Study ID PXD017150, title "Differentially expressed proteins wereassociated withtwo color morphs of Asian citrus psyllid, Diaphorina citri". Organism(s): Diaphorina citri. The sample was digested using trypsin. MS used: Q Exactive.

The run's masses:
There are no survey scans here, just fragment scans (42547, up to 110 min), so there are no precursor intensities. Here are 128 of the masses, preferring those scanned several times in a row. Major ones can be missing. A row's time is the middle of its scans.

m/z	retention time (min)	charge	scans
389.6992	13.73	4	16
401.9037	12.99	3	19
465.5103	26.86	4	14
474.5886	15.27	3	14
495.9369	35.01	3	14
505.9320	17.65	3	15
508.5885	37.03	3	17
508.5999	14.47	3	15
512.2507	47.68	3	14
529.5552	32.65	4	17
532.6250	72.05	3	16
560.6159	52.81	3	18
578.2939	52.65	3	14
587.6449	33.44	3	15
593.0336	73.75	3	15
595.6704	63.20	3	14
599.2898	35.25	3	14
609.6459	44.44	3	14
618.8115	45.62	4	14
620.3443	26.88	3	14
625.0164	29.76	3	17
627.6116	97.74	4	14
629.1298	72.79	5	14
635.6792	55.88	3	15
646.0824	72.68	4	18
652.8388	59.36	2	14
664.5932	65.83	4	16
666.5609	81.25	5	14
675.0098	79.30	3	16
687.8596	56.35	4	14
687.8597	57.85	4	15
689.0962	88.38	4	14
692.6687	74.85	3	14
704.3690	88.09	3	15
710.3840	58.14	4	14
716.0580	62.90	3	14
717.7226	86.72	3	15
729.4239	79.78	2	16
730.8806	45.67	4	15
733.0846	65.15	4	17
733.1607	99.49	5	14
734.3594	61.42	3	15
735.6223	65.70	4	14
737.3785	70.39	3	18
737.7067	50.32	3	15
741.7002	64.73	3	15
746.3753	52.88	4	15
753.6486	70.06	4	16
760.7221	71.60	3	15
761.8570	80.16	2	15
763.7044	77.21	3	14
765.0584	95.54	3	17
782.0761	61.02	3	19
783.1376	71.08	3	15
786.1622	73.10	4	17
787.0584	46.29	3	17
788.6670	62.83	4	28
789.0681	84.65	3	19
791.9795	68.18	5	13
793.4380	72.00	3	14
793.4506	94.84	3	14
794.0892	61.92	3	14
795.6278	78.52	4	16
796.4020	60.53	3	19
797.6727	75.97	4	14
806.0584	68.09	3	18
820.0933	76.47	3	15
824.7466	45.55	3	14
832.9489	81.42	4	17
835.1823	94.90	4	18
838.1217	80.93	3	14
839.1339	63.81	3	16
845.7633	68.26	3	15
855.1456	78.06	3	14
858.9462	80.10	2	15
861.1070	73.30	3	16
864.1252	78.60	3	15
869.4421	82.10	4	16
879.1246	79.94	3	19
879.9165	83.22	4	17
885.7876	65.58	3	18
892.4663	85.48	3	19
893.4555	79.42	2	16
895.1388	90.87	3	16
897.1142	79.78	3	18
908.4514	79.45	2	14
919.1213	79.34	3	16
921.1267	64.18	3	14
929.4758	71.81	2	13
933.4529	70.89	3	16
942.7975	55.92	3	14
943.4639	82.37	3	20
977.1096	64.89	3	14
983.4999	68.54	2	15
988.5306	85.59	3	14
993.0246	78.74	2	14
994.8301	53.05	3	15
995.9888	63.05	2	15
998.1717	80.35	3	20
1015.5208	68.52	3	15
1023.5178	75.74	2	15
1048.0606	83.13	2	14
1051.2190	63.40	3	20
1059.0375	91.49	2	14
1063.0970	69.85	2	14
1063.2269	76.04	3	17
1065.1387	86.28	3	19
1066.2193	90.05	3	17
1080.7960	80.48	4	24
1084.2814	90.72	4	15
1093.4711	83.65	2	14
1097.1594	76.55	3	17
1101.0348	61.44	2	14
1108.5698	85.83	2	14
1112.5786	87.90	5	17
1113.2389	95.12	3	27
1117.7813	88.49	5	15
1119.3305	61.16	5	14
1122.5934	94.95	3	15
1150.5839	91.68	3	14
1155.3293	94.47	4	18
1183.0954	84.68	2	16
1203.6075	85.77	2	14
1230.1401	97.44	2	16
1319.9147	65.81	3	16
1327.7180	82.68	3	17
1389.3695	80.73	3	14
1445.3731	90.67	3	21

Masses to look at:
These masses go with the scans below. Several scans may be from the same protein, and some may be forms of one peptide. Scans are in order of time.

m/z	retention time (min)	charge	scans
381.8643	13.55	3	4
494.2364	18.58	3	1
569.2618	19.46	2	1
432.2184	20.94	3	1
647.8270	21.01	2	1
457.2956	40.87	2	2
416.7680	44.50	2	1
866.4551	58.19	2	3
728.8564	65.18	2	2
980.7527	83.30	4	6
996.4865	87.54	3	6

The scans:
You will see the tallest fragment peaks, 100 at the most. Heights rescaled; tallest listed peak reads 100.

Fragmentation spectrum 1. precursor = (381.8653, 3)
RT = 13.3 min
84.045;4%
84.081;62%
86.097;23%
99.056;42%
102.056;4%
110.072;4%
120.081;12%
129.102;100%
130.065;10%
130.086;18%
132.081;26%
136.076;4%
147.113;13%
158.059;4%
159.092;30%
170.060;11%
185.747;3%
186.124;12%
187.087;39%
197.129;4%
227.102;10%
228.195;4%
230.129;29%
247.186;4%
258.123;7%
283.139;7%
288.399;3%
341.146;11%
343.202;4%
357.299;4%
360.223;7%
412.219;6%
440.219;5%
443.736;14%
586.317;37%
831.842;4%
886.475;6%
Peptide call: unknown

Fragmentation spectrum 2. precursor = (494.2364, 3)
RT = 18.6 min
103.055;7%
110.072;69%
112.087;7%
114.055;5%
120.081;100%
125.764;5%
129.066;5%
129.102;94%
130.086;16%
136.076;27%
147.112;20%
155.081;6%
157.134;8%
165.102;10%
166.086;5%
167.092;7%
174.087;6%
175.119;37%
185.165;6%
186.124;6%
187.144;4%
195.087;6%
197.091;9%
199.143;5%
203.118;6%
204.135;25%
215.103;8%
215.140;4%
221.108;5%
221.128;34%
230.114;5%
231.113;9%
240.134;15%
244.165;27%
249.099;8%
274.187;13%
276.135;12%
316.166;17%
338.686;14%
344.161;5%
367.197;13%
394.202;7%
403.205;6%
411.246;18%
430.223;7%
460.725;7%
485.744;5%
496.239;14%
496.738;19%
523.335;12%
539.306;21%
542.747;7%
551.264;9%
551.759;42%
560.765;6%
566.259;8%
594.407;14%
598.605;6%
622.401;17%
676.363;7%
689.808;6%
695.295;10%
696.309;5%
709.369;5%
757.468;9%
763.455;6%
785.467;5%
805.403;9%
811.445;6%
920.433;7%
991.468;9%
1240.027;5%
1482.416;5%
Peptide call: (ac)-ATFQADEHQHVR 99%
From: Galactose-1-phosphate uridylyltransferase (LOC103520353, A0A3Q0JKL2)
Annotated peaks: 110.072 [H immonium], 112.087 [R-NH3 immonium], 114.055 [b1], 120.081 [F immonium], 175.119 [y1], 197.091 [b2-H2O], 215.103 [b2], 274.187 [y2], 276.135 [int FQ], 338.686 [y5²⁺], 344.161 [b3-H2O], 394.202 [y6-H2O²⁺], 403.205 [y6²⁺], 411.246 [y3], 460.725 [y7²⁺], 496.239 [y8²⁺], 539.306 [y4], 551.264 [y9-H2O²⁺], 551.759 [y9-NH3²⁺], 676.363 [y5], 805.403 [y6], 920.433 [y7], 991.468 [y8]

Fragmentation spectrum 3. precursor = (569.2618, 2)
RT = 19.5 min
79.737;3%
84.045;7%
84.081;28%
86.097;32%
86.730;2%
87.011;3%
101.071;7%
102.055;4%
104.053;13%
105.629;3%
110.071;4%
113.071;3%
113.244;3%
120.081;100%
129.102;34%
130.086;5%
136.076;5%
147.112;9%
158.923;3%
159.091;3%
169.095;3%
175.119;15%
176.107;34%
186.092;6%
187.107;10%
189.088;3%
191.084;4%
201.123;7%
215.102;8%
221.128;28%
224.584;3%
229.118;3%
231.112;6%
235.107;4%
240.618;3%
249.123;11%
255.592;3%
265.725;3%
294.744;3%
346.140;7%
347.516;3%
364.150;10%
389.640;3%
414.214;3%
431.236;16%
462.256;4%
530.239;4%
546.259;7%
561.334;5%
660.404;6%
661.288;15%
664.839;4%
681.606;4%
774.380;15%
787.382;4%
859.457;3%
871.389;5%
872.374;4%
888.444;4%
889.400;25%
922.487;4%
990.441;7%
Peptide call: FTDLDDQQR 99%
From: Galactose-1-phosphate uridylyltransferase (LOC103520353, A0A3Q0JKL2)
Annotated peaks: 84.045 [Q-NH3 immonium], 86.097 [L/I immonium], 101.071 [Q immonium], 120.081 [F immonium], 175.119 [y1], 201.123 [int DL-CO], 221.128 [a2], 229.118 [int DL], 231.112 [b2-H2O], 249.123 [b2], 346.140 [b3-H2O], 364.150 [b3], 431.236 [y3], 546.259 [y4], 661.288 [y5], 774.380 [y6], 871.389 [y7-H2O], 872.374 [y7-NH3], 889.400 [y7], 990.441 [y8]

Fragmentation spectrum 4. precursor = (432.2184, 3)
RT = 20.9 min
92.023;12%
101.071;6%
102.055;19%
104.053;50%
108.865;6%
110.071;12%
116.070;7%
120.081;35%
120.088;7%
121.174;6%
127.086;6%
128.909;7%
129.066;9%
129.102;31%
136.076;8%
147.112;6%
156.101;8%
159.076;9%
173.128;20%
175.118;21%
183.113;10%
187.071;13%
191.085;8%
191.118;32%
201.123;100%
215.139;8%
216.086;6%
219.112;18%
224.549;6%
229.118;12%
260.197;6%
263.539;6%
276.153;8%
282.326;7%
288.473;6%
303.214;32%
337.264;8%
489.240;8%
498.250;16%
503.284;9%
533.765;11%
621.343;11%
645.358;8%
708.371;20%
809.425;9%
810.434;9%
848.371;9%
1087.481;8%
Peptide call: DLAGETSGNFKR 99%
From: Annexin (LOC103505969, A0A3Q0IL23)
Annotated peaks: 101.071 [int AG-CO], 102.055 [E immonium], 120.081 [F immonium], 129.066 [int AG], 159.076 [int GE-CO], 175.118 [y1], 187.071 [int GE], 201.123 [a2], 229.118 [b2], 303.214 [y2], 489.240 [y9-H2O²⁺], 498.250 [y9²⁺], 533.765 [y10²⁺], 621.343 [y5], 708.371 [y6], 809.425 [y7]

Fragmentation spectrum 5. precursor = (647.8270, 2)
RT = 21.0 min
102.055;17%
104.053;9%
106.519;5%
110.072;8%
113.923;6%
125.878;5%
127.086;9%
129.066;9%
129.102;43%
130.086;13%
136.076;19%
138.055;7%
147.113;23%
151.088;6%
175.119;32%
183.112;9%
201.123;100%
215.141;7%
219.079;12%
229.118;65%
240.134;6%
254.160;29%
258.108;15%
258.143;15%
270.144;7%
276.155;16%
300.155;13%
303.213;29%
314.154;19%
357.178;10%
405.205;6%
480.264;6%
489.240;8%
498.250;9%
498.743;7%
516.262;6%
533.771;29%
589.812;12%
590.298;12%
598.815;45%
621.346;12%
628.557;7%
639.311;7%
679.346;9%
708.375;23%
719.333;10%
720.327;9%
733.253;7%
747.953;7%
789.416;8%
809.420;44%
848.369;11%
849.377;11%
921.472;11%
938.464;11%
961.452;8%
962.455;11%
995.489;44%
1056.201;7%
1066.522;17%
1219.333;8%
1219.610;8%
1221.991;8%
The same neutral mass as scan 4, in a different charge state and at about the same time. The peaks in common include scan 4's b2, y1, y2, y5, y6, y7, y9²⁺ and y10²⁺.
Peptide call: DLAGETSGNFKR 90%
From: Annexin (LOC103505969, A0A3Q0IL23)
Annotated peaks: 102.055 [E immonium], 129.066 [int AG], 175.119 [y1], 201.123 [a2], 229.118 [b2], 258.108 [int AGE], 300.155 [b3], 303.213 [y2], 357.178 [b4], 489.240 [y9-H2O²⁺], 498.250 [y9²⁺], 533.771 [y10²⁺], 590.298 [y11²⁺], 621.346 [y5], 639.311 [prec-NH3²⁺], 708.375 [y6], 809.420 [y7], 938.464 [y8], 995.489 [y9], 1066.522 [y10]

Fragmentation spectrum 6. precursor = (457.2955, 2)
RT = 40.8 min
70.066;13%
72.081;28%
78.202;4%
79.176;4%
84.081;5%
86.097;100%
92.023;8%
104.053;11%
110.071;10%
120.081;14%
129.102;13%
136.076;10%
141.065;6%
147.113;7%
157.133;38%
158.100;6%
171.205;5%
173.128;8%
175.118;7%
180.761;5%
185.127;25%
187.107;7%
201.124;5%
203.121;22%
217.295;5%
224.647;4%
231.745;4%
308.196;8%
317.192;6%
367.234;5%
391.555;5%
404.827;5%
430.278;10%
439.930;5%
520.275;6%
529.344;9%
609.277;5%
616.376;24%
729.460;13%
Peptide call: AIISVLAAR 99%
From: Annexin (LOC103505969, A0A3Q0IL23)
Annotated peaks: 72.081 [V immonium], 86.097 [L/I immonium], 157.133 [a2], 173.128 [int IS-CO], 175.118 [y1], 185.127 [b2], 187.107 [int SV], 201.124 [int IS], 317.192 [y3], 367.234 [b4-H2O], 430.278 [y4], 529.344 [y5], 616.376 [y6], 729.460 [y7]

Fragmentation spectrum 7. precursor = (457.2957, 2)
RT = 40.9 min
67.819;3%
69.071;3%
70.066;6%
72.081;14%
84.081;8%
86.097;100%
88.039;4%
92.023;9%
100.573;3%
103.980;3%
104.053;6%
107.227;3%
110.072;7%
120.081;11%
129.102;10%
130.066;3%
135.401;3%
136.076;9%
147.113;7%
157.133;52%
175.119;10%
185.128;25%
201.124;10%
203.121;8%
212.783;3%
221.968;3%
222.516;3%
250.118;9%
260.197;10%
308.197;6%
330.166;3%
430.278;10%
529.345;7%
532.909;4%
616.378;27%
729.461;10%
Same precursor as scan 6 and at about the same time. Recurring here: that scan's b2, y1, y4, y5, y6 and y7.
Peptide call: AIISVLAAR 99%
From: Annexin (LOC103505969, A0A3Q0IL23)
Annotated peaks: 72.081 [V immonium], 86.097 [L/I immonium], 157.133 [a2], 175.119 [y1], 185.128 [b2], 201.124 [int IS], 430.278 [y4], 529.345 [y5], 616.378 [y6], 729.461 [y7]

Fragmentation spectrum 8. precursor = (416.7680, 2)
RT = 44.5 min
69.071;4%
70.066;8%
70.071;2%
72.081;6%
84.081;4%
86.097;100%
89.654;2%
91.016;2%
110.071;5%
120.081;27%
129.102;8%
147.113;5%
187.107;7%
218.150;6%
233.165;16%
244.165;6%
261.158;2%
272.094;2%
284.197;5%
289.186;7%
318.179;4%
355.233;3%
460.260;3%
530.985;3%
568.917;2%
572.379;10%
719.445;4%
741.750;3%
Peptide call: unassigned

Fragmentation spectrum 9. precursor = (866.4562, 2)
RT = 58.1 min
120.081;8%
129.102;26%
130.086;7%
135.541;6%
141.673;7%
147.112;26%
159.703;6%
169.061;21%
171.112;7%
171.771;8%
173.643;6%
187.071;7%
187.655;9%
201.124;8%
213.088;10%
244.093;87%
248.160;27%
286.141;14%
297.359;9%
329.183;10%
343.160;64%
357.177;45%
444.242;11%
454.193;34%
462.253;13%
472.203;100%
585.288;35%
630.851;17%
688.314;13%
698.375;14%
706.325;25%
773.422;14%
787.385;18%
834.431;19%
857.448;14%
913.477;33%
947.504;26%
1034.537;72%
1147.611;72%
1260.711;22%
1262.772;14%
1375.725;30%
Peptide call: (ac)-SGGLDILSLKEDDVTK 99%
From: Small ribosomal subunit protein uS2 (Q0PXX8)
Annotated peaks: 129.102 [y1-H2O], 130.086 [y1-NH3], 147.112 [y1], 169.061 [b2-H2O], 171.112 [int GL], 187.071 [b2], 201.124 [int LS], 244.093 [b3], 248.160 [y2], 286.141 [int GLD], 329.183 [a4], 343.160 [int GGLD], 357.177 [b4], 444.242 [y4-H2O], 454.193 [b5-H2O], 462.253 [y4], 472.203 [b5], 585.288 [b6], 630.851 [y11²⁺], 688.314 [y6-H2O], 698.375 [b7], 706.325 [y6], 773.422 [y14²⁺], 857.448 [prec-H2O²⁺], 947.504 [y8], 1034.537 [y9], 1147.611 [y10], 1260.711 [y11], 1375.725 [y12]

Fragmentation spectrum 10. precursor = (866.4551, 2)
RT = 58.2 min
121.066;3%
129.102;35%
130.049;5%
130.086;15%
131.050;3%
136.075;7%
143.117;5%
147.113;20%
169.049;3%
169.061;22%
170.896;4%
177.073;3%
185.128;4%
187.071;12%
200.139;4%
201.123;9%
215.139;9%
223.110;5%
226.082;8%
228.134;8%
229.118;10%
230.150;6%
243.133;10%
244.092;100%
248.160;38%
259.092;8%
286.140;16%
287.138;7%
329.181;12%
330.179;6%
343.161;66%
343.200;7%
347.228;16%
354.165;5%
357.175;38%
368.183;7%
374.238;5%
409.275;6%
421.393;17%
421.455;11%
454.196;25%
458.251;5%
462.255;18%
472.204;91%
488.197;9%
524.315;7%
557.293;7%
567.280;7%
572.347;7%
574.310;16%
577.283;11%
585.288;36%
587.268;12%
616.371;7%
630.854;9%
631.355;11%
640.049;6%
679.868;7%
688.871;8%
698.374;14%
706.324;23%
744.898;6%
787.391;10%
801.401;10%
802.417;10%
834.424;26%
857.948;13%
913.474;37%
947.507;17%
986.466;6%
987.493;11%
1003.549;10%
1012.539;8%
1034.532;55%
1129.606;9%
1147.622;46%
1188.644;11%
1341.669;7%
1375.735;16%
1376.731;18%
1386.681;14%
The same precursor as scan 9 and at about the same time. The peaks in common include that scan's y2, y4, y6, y8, y9, y10, y11²⁺ and y12.
Peptide call: (ac)-SGGLDILSLKEDDVTK 99%
From: Small ribosomal subunit protein uS2 (Q0PXX8)
Annotated peaks: 129.102 [y1-H2O], 130.049 [b1], 130.086 [y1-NH3], 147.113 [y1], 169.061 [b2-H2O], 187.071 [b2], 201.123 [int LS], 226.082 [b3-H2O], 228.134 [int GGL], 229.118 [int LD], 230.150 [y2-H2O], 244.092 [b3], 248.160 [y2], 286.140 [int GLD], 329.181 [a4], 343.161 [int GGLD], 347.228 [y3], 357.175 [b4], 454.196 [b5-H2O], 462.255 [y4], 472.204 [b5], 488.197 [int KEDD], 557.293 [a6], 567.280 [b6-H2O], 574.310 [y10²⁺], 577.283 [y5], 585.288 [b6], 630.854 [y11²⁺], 631.355 [y11²⁺ 13C], 698.374 [b7], 706.324 [y6], 834.424 [y7], 857.948 [prec-NH3²⁺], 947.507 [y8], 1034.532 [y9], 1129.606 [y10-H2O], 1147.622 [y10], 1375.735 [y12], 1376.731 [y12 13C]

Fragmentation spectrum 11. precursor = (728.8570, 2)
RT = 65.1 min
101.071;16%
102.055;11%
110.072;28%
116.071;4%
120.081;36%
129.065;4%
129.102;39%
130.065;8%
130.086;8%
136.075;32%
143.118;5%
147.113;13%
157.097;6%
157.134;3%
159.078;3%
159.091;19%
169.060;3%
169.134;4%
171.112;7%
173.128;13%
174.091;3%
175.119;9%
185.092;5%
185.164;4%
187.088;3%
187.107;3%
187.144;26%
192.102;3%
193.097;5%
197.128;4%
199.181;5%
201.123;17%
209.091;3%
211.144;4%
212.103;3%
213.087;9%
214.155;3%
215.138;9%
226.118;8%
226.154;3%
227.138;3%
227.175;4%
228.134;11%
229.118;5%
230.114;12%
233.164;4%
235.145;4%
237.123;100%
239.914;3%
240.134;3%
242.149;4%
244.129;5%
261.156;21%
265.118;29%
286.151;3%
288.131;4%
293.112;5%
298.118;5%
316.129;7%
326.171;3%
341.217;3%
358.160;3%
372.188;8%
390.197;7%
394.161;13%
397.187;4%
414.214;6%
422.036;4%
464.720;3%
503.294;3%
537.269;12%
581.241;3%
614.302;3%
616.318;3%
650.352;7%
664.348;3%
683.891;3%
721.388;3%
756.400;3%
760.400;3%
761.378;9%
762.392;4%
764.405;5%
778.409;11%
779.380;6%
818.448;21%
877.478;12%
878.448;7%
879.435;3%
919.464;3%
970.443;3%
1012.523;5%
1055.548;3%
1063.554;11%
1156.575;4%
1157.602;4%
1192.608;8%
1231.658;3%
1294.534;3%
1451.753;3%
Peptide call: TYEWVQIFENK 99%
From: Galactose-1-phosphate uridylyltransferase (LOC103520353, A0A3Q0JKL2)
Annotated peaks: 101.071 [Q immonium], 102.055 [E immonium], 120.081 [F immonium], 129.102 [y1-H2O], 130.086 [y1-NH3], 136.075 [Y immonium], 147.113 [y1], 159.091 [W immonium], 214.155 [int QI-CO], 228.134 [int VQ], 237.123 [a2], 242.149 [int QI], 244.129 [y2-NH3], 261.156 [y2], 265.118 [b2], 293.112 [int YE], 298.118 [int EW-H2O], 316.129 [int EW], 341.217 [int VQI], 372.188 [y3-H2O], 390.197 [y3], 394.161 [b3], 414.214 [int WVQ], 537.269 [y4], 650.352 [y5], 760.400 [y6-H2O], 761.378 [y6-NH3], 778.409 [y6], 877.478 [y7], 1063.554 [y8], 1192.608 [y9]

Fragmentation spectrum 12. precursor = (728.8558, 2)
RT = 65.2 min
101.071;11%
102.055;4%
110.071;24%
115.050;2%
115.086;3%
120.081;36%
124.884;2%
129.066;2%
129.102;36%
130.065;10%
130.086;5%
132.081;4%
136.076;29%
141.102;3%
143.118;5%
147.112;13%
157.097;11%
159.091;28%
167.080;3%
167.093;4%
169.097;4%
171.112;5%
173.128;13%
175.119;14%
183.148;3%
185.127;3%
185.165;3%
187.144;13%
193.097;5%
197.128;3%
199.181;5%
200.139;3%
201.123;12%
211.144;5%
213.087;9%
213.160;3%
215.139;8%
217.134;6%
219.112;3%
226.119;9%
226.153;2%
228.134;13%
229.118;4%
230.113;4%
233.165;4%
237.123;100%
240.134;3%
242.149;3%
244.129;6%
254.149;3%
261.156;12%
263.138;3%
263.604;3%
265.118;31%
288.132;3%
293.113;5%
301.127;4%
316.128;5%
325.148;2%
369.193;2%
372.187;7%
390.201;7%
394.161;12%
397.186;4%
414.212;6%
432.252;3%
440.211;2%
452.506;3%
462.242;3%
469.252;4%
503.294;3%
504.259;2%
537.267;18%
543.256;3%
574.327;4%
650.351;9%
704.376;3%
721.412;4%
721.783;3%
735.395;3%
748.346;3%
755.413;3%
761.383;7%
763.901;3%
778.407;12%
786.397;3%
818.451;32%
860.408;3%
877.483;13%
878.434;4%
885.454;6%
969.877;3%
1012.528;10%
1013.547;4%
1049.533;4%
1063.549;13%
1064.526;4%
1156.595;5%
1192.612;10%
Same precursor as scan 11 and at about the same time. Recurring here: that scan's y2, y3, y4, y5, y6, y7, y8 and y9.
Peptide call: TYEWVQIFENK 90%
From: Galactose-1-phosphate uridylyltransferase (LOC103520353, A0A3Q0JKL2)
Annotated peaks: 101.071 [Q immonium], 102.055 [E immonium], 120.081 [F immonium], 129.102 [y1-H2O], 130.086 [y1-NH3], 136.076 [Y immonium], 147.112 [y1], 159.091 [W immonium], 200.139 [int VQ-CO], 228.134 [int VQ], 237.123 [a2], 242.149 [int QI], 244.129 [y2-NH3], 261.156 [y2], 265.118 [b2], 288.132 [int EW-CO], 293.113 [int YE], 316.128 [int EW], 372.187 [y3-H2O], 390.201 [y3], 394.161 [b3], 414.212 [int WVQ], 537.267 [y4], 543.256 [int EWVQ], 650.351 [y5], 761.383 [y6-NH3], 778.407 [y6], 877.483 [y7], 1063.549 [y8], 1192.612 [y9]

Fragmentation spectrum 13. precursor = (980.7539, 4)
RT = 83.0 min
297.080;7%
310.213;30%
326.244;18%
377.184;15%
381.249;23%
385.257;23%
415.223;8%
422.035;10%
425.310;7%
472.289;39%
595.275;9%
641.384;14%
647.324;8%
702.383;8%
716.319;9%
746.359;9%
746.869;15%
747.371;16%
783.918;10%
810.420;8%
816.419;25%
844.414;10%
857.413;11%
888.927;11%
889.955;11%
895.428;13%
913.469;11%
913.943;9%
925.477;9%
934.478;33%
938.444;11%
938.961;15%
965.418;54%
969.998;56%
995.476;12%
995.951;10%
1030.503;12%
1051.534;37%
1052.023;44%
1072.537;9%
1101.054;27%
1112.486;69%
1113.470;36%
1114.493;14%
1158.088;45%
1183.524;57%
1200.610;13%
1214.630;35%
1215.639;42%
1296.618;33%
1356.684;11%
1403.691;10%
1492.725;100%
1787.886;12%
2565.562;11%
Peptide call: LLVVTDPHTDHQPITEAAYVNIPVIAFC(mmts)NTESPLR 99%
From: Small ribosomal subunit protein uS2 (Q0PXX8)
Annotated peaks: 310.213 [int IPV], 326.244 [b3], 377.184 [int YVN], 381.249 [int PVIA], 385.257 [y3], 425.310 [b4], 472.289 [y4], 641.384 [b6], 702.383 [y6], 746.869 [y13²⁺], 747.371 [y13²⁺ 13C], 783.918 [b14²⁺], 816.419 [y7], 889.955 [b16-H2O²⁺], 925.477 [b17-H2O²⁺], 934.478 [b17²⁺], 965.418 [y8], 969.998 [b18²⁺], 1051.534 [b19²⁺], 1101.054 [b20²⁺], 1112.486 [y9], 1158.088 [b21²⁺], 1183.524 [y10], 1214.630 [b22²⁺], 1296.618 [y11], 1356.684 [b12], 1492.725 [y13]

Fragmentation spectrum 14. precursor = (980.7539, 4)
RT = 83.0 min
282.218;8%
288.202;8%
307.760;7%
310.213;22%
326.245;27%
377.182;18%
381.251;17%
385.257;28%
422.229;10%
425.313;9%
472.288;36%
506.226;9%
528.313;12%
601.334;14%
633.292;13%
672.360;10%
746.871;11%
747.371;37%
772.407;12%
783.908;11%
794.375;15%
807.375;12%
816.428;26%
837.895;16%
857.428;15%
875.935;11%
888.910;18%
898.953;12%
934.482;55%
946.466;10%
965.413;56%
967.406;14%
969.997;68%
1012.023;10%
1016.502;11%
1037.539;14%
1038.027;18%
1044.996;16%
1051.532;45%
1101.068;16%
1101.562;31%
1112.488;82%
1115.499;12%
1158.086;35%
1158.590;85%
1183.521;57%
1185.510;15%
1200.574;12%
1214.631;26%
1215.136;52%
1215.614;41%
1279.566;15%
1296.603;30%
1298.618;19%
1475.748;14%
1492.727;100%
Same precursor as scan 13 and at about the same time. Recurring here: scan 13's y4, y7, y8, y9, y10, y11, y13 and y13²⁺.
Peptide call: LLVVTDPHTDHQPITEAAYVNIPVIAFC(mmts)NTESPLR 99%
From: Small ribosomal subunit protein uS2 (Q0PXX8)
Annotated peaks: 288.202 [y2], 310.213 [int IPV], 326.245 [b3], 377.182 [int YVN], 381.251 [int PVIA], 385.257 [y3], 425.313 [b4], 472.288 [y4], 601.334 [y5], 746.871 [y13²⁺], 772.407 [b21³⁺], 783.908 [b14²⁺], 816.428 [y7], 898.953 [b16²⁺], 934.482 [b17²⁺], 965.413 [y8], 969.997 [b18²⁺], 1051.532 [b19²⁺], 1101.068 [b20²⁺], 1101.562 [b20²⁺ 13C], 1112.488 [y9], 1158.086 [b21²⁺], 1158.590 [b21²⁺ 13C], 1183.521 [y10], 1214.631 [b22²⁺], 1215.136 [b22²⁺ 13C], 1279.566 [y11-NH3], 1296.603 [y11], 1492.727 [y13]

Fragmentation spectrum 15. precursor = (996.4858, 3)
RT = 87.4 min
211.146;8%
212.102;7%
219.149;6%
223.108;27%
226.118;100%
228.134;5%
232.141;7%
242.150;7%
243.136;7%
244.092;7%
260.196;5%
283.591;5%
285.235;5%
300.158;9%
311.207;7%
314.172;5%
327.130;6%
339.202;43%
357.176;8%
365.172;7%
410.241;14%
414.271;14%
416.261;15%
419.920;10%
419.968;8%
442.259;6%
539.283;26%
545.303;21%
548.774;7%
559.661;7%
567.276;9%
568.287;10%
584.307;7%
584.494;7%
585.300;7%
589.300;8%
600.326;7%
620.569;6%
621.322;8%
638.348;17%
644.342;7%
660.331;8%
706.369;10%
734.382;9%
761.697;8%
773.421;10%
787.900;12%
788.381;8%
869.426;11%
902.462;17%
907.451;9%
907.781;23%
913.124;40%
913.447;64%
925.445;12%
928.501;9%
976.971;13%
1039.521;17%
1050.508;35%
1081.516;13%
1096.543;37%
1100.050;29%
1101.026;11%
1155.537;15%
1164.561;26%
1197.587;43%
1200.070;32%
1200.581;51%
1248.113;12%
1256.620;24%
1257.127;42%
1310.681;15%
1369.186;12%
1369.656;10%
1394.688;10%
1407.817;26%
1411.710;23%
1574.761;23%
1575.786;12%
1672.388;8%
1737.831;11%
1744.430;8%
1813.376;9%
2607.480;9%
Peptide call: SYPQLAEVFSQYYTLTGHELDEAIGR 99%
From: Annexin (LOC103505969, A0A3Q0IL23)
Annotated peaks: 223.108 [a2], 226.118 [int PQ], 232.141 [y2], 242.150 [int QL], 243.136 [int EL], 300.158 [int AEV], 314.172 [int LAE], 339.202 [int PQL], 410.241 [int PQLA], 416.261 [y4], 539.283 [int PQLAE], 545.303 [y5], 548.774 [y10²⁺], 589.300 [b5], 638.348 [int PQLAEV], 660.331 [b6], 706.369 [y13²⁺], 773.421 [y7], 787.900 [y14²⁺], 869.426 [y15²⁺], 902.462 [y8], 913.124 [y24³⁺], 976.971 [y17²⁺], 1039.521 [y9], 1050.508 [y18²⁺], 1096.543 [y10], 1100.050 [y19²⁺], 1155.537 [b20-H2O²⁺], 1164.561 [b20²⁺], 1197.587 [y11], 1200.070 [y21²⁺], 1200.581 [y21²⁺ 13C], 1248.113 [y22-NH3²⁺], 1256.620 [y22²⁺], 1257.127 [y22²⁺ 13C], 1310.681 [y12], 1369.186 [y24²⁺], 1369.656 [b24-H2O²⁺], 1394.688 [y13-NH3], 1411.710 [y13], 1574.761 [y14], 1737.831 [y15]

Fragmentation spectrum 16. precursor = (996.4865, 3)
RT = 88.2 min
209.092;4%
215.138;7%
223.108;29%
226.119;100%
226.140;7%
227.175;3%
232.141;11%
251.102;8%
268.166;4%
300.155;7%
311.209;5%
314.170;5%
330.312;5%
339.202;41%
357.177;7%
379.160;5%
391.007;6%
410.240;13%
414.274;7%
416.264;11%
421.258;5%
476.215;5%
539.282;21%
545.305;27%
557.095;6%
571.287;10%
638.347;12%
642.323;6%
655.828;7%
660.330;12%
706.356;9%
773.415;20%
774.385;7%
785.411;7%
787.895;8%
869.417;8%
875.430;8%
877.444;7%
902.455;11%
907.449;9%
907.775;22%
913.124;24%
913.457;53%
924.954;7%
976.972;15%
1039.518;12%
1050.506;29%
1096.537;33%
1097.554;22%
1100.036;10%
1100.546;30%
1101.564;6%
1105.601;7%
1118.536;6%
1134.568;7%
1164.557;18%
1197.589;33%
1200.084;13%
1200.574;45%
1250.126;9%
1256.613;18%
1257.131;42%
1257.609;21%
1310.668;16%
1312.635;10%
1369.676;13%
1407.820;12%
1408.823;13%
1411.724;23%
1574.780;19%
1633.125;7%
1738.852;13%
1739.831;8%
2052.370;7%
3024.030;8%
Same precursor as scan 15. Recurring here: that scan's y14²⁺, y15²⁺, y17²⁺, y18²⁺, y19²⁺, y21²⁺, y22²⁺ and y24³⁺.
Peptide call: SYPQLAEVFSQYYTLTGHELDEAIGR 99%
From: Annexin (LOC103505969, A0A3Q0IL23)
Annotated peaks: 223.108 [a2], 232.141 [y2], 251.102 [b2], 300.155 [int AEV], 314.170 [int LAE], 339.202 [int PQL], 379.160 [int SQY], 410.240 [int PQLA], 416.264 [y4], 476.215 [b4], 539.282 [int PQLAE], 545.305 [y5], 571.287 [b5-H2O], 638.347 [int PQLAEV], 642.323 [b6-H2O], 655.828 [y12²⁺], 660.330 [b6], 706.356 [y13²⁺], 773.415 [y7], 787.895 [y14²⁺], 869.417 [y15²⁺], 902.455 [y8], 913.124 [y24³⁺], 913.457 [y24³⁺ 13C], 924.954 [y16-NH3²⁺], 976.972 [y17²⁺], 1039.518 [y9], 1050.506 [y18²⁺], 1096.537 [y10], 1100.036 [y19²⁺], 1164.557 [b20²⁺], 1197.589 [y11], 1200.084 [y21²⁺], 1256.613 [y22²⁺], 1310.668 [y12], 1411.724 [y13], 1574.780 [y14]

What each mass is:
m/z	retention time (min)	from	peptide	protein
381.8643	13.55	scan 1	no label	-
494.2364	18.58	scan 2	(ac)-ATFQADEHQHVR	Galactose-1-phosphate uridylyltransferase (A0A3Q0JKL2)
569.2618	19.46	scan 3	FTDLDDQQR	Galactose-1-phosphate uridylyltransferase (A0A3Q0JKL2)
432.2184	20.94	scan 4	DLAGETSGNFKR	Annexin (A0A3Q0IL23)
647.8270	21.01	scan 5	DLAGETSGNFKR	Annexin (A0A3Q0IL23)
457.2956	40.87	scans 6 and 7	AIISVLAAR	Annexin (A0A3Q0IL23)
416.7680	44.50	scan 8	no label	-
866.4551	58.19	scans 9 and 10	(ac)-SGGLDILSLKEDDVTK	Small ribosomal subunit protein uS2 (Q0PXX8)
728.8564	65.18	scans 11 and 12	TYEWVQIFENK	Galactose-1-phosphate uridylyltransferase (A0A3Q0JKL2)
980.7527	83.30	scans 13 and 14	LLVVTDPHTDHQPITEAAYVNIPVIAFC(mmts)NTESPLR	Small ribosomal subunit protein uS2 (Q0PXX8)
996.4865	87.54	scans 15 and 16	SYPQLAEVFSQYYTLTGHELDEAIGR	Annexin (A0A3Q0IL23)

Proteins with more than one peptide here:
- Scans 2, 3, 11 and 12: 3 peptides of Galactose-1-phosphate uridylyltransferase (LOC103520353, A0A3Q0JKL2). These scans cover residues 2-13, 144-154 and 244-252 of its 291 residues.
- Scans 4, 5, 6, 7, 15 and 16: 3 peptides of Annexin (LOC103505969, A0A3Q0IL23). These scans cover residues 39-47, 142-153 and 209-234 of its 325 residues.
- Scans 9, 10, 13 and 14: 2 peptides of Small ribosomal subunit protein uS2 (Q0PXX8). These scans cover residues 2-17 and 121-155 of its 301 residues.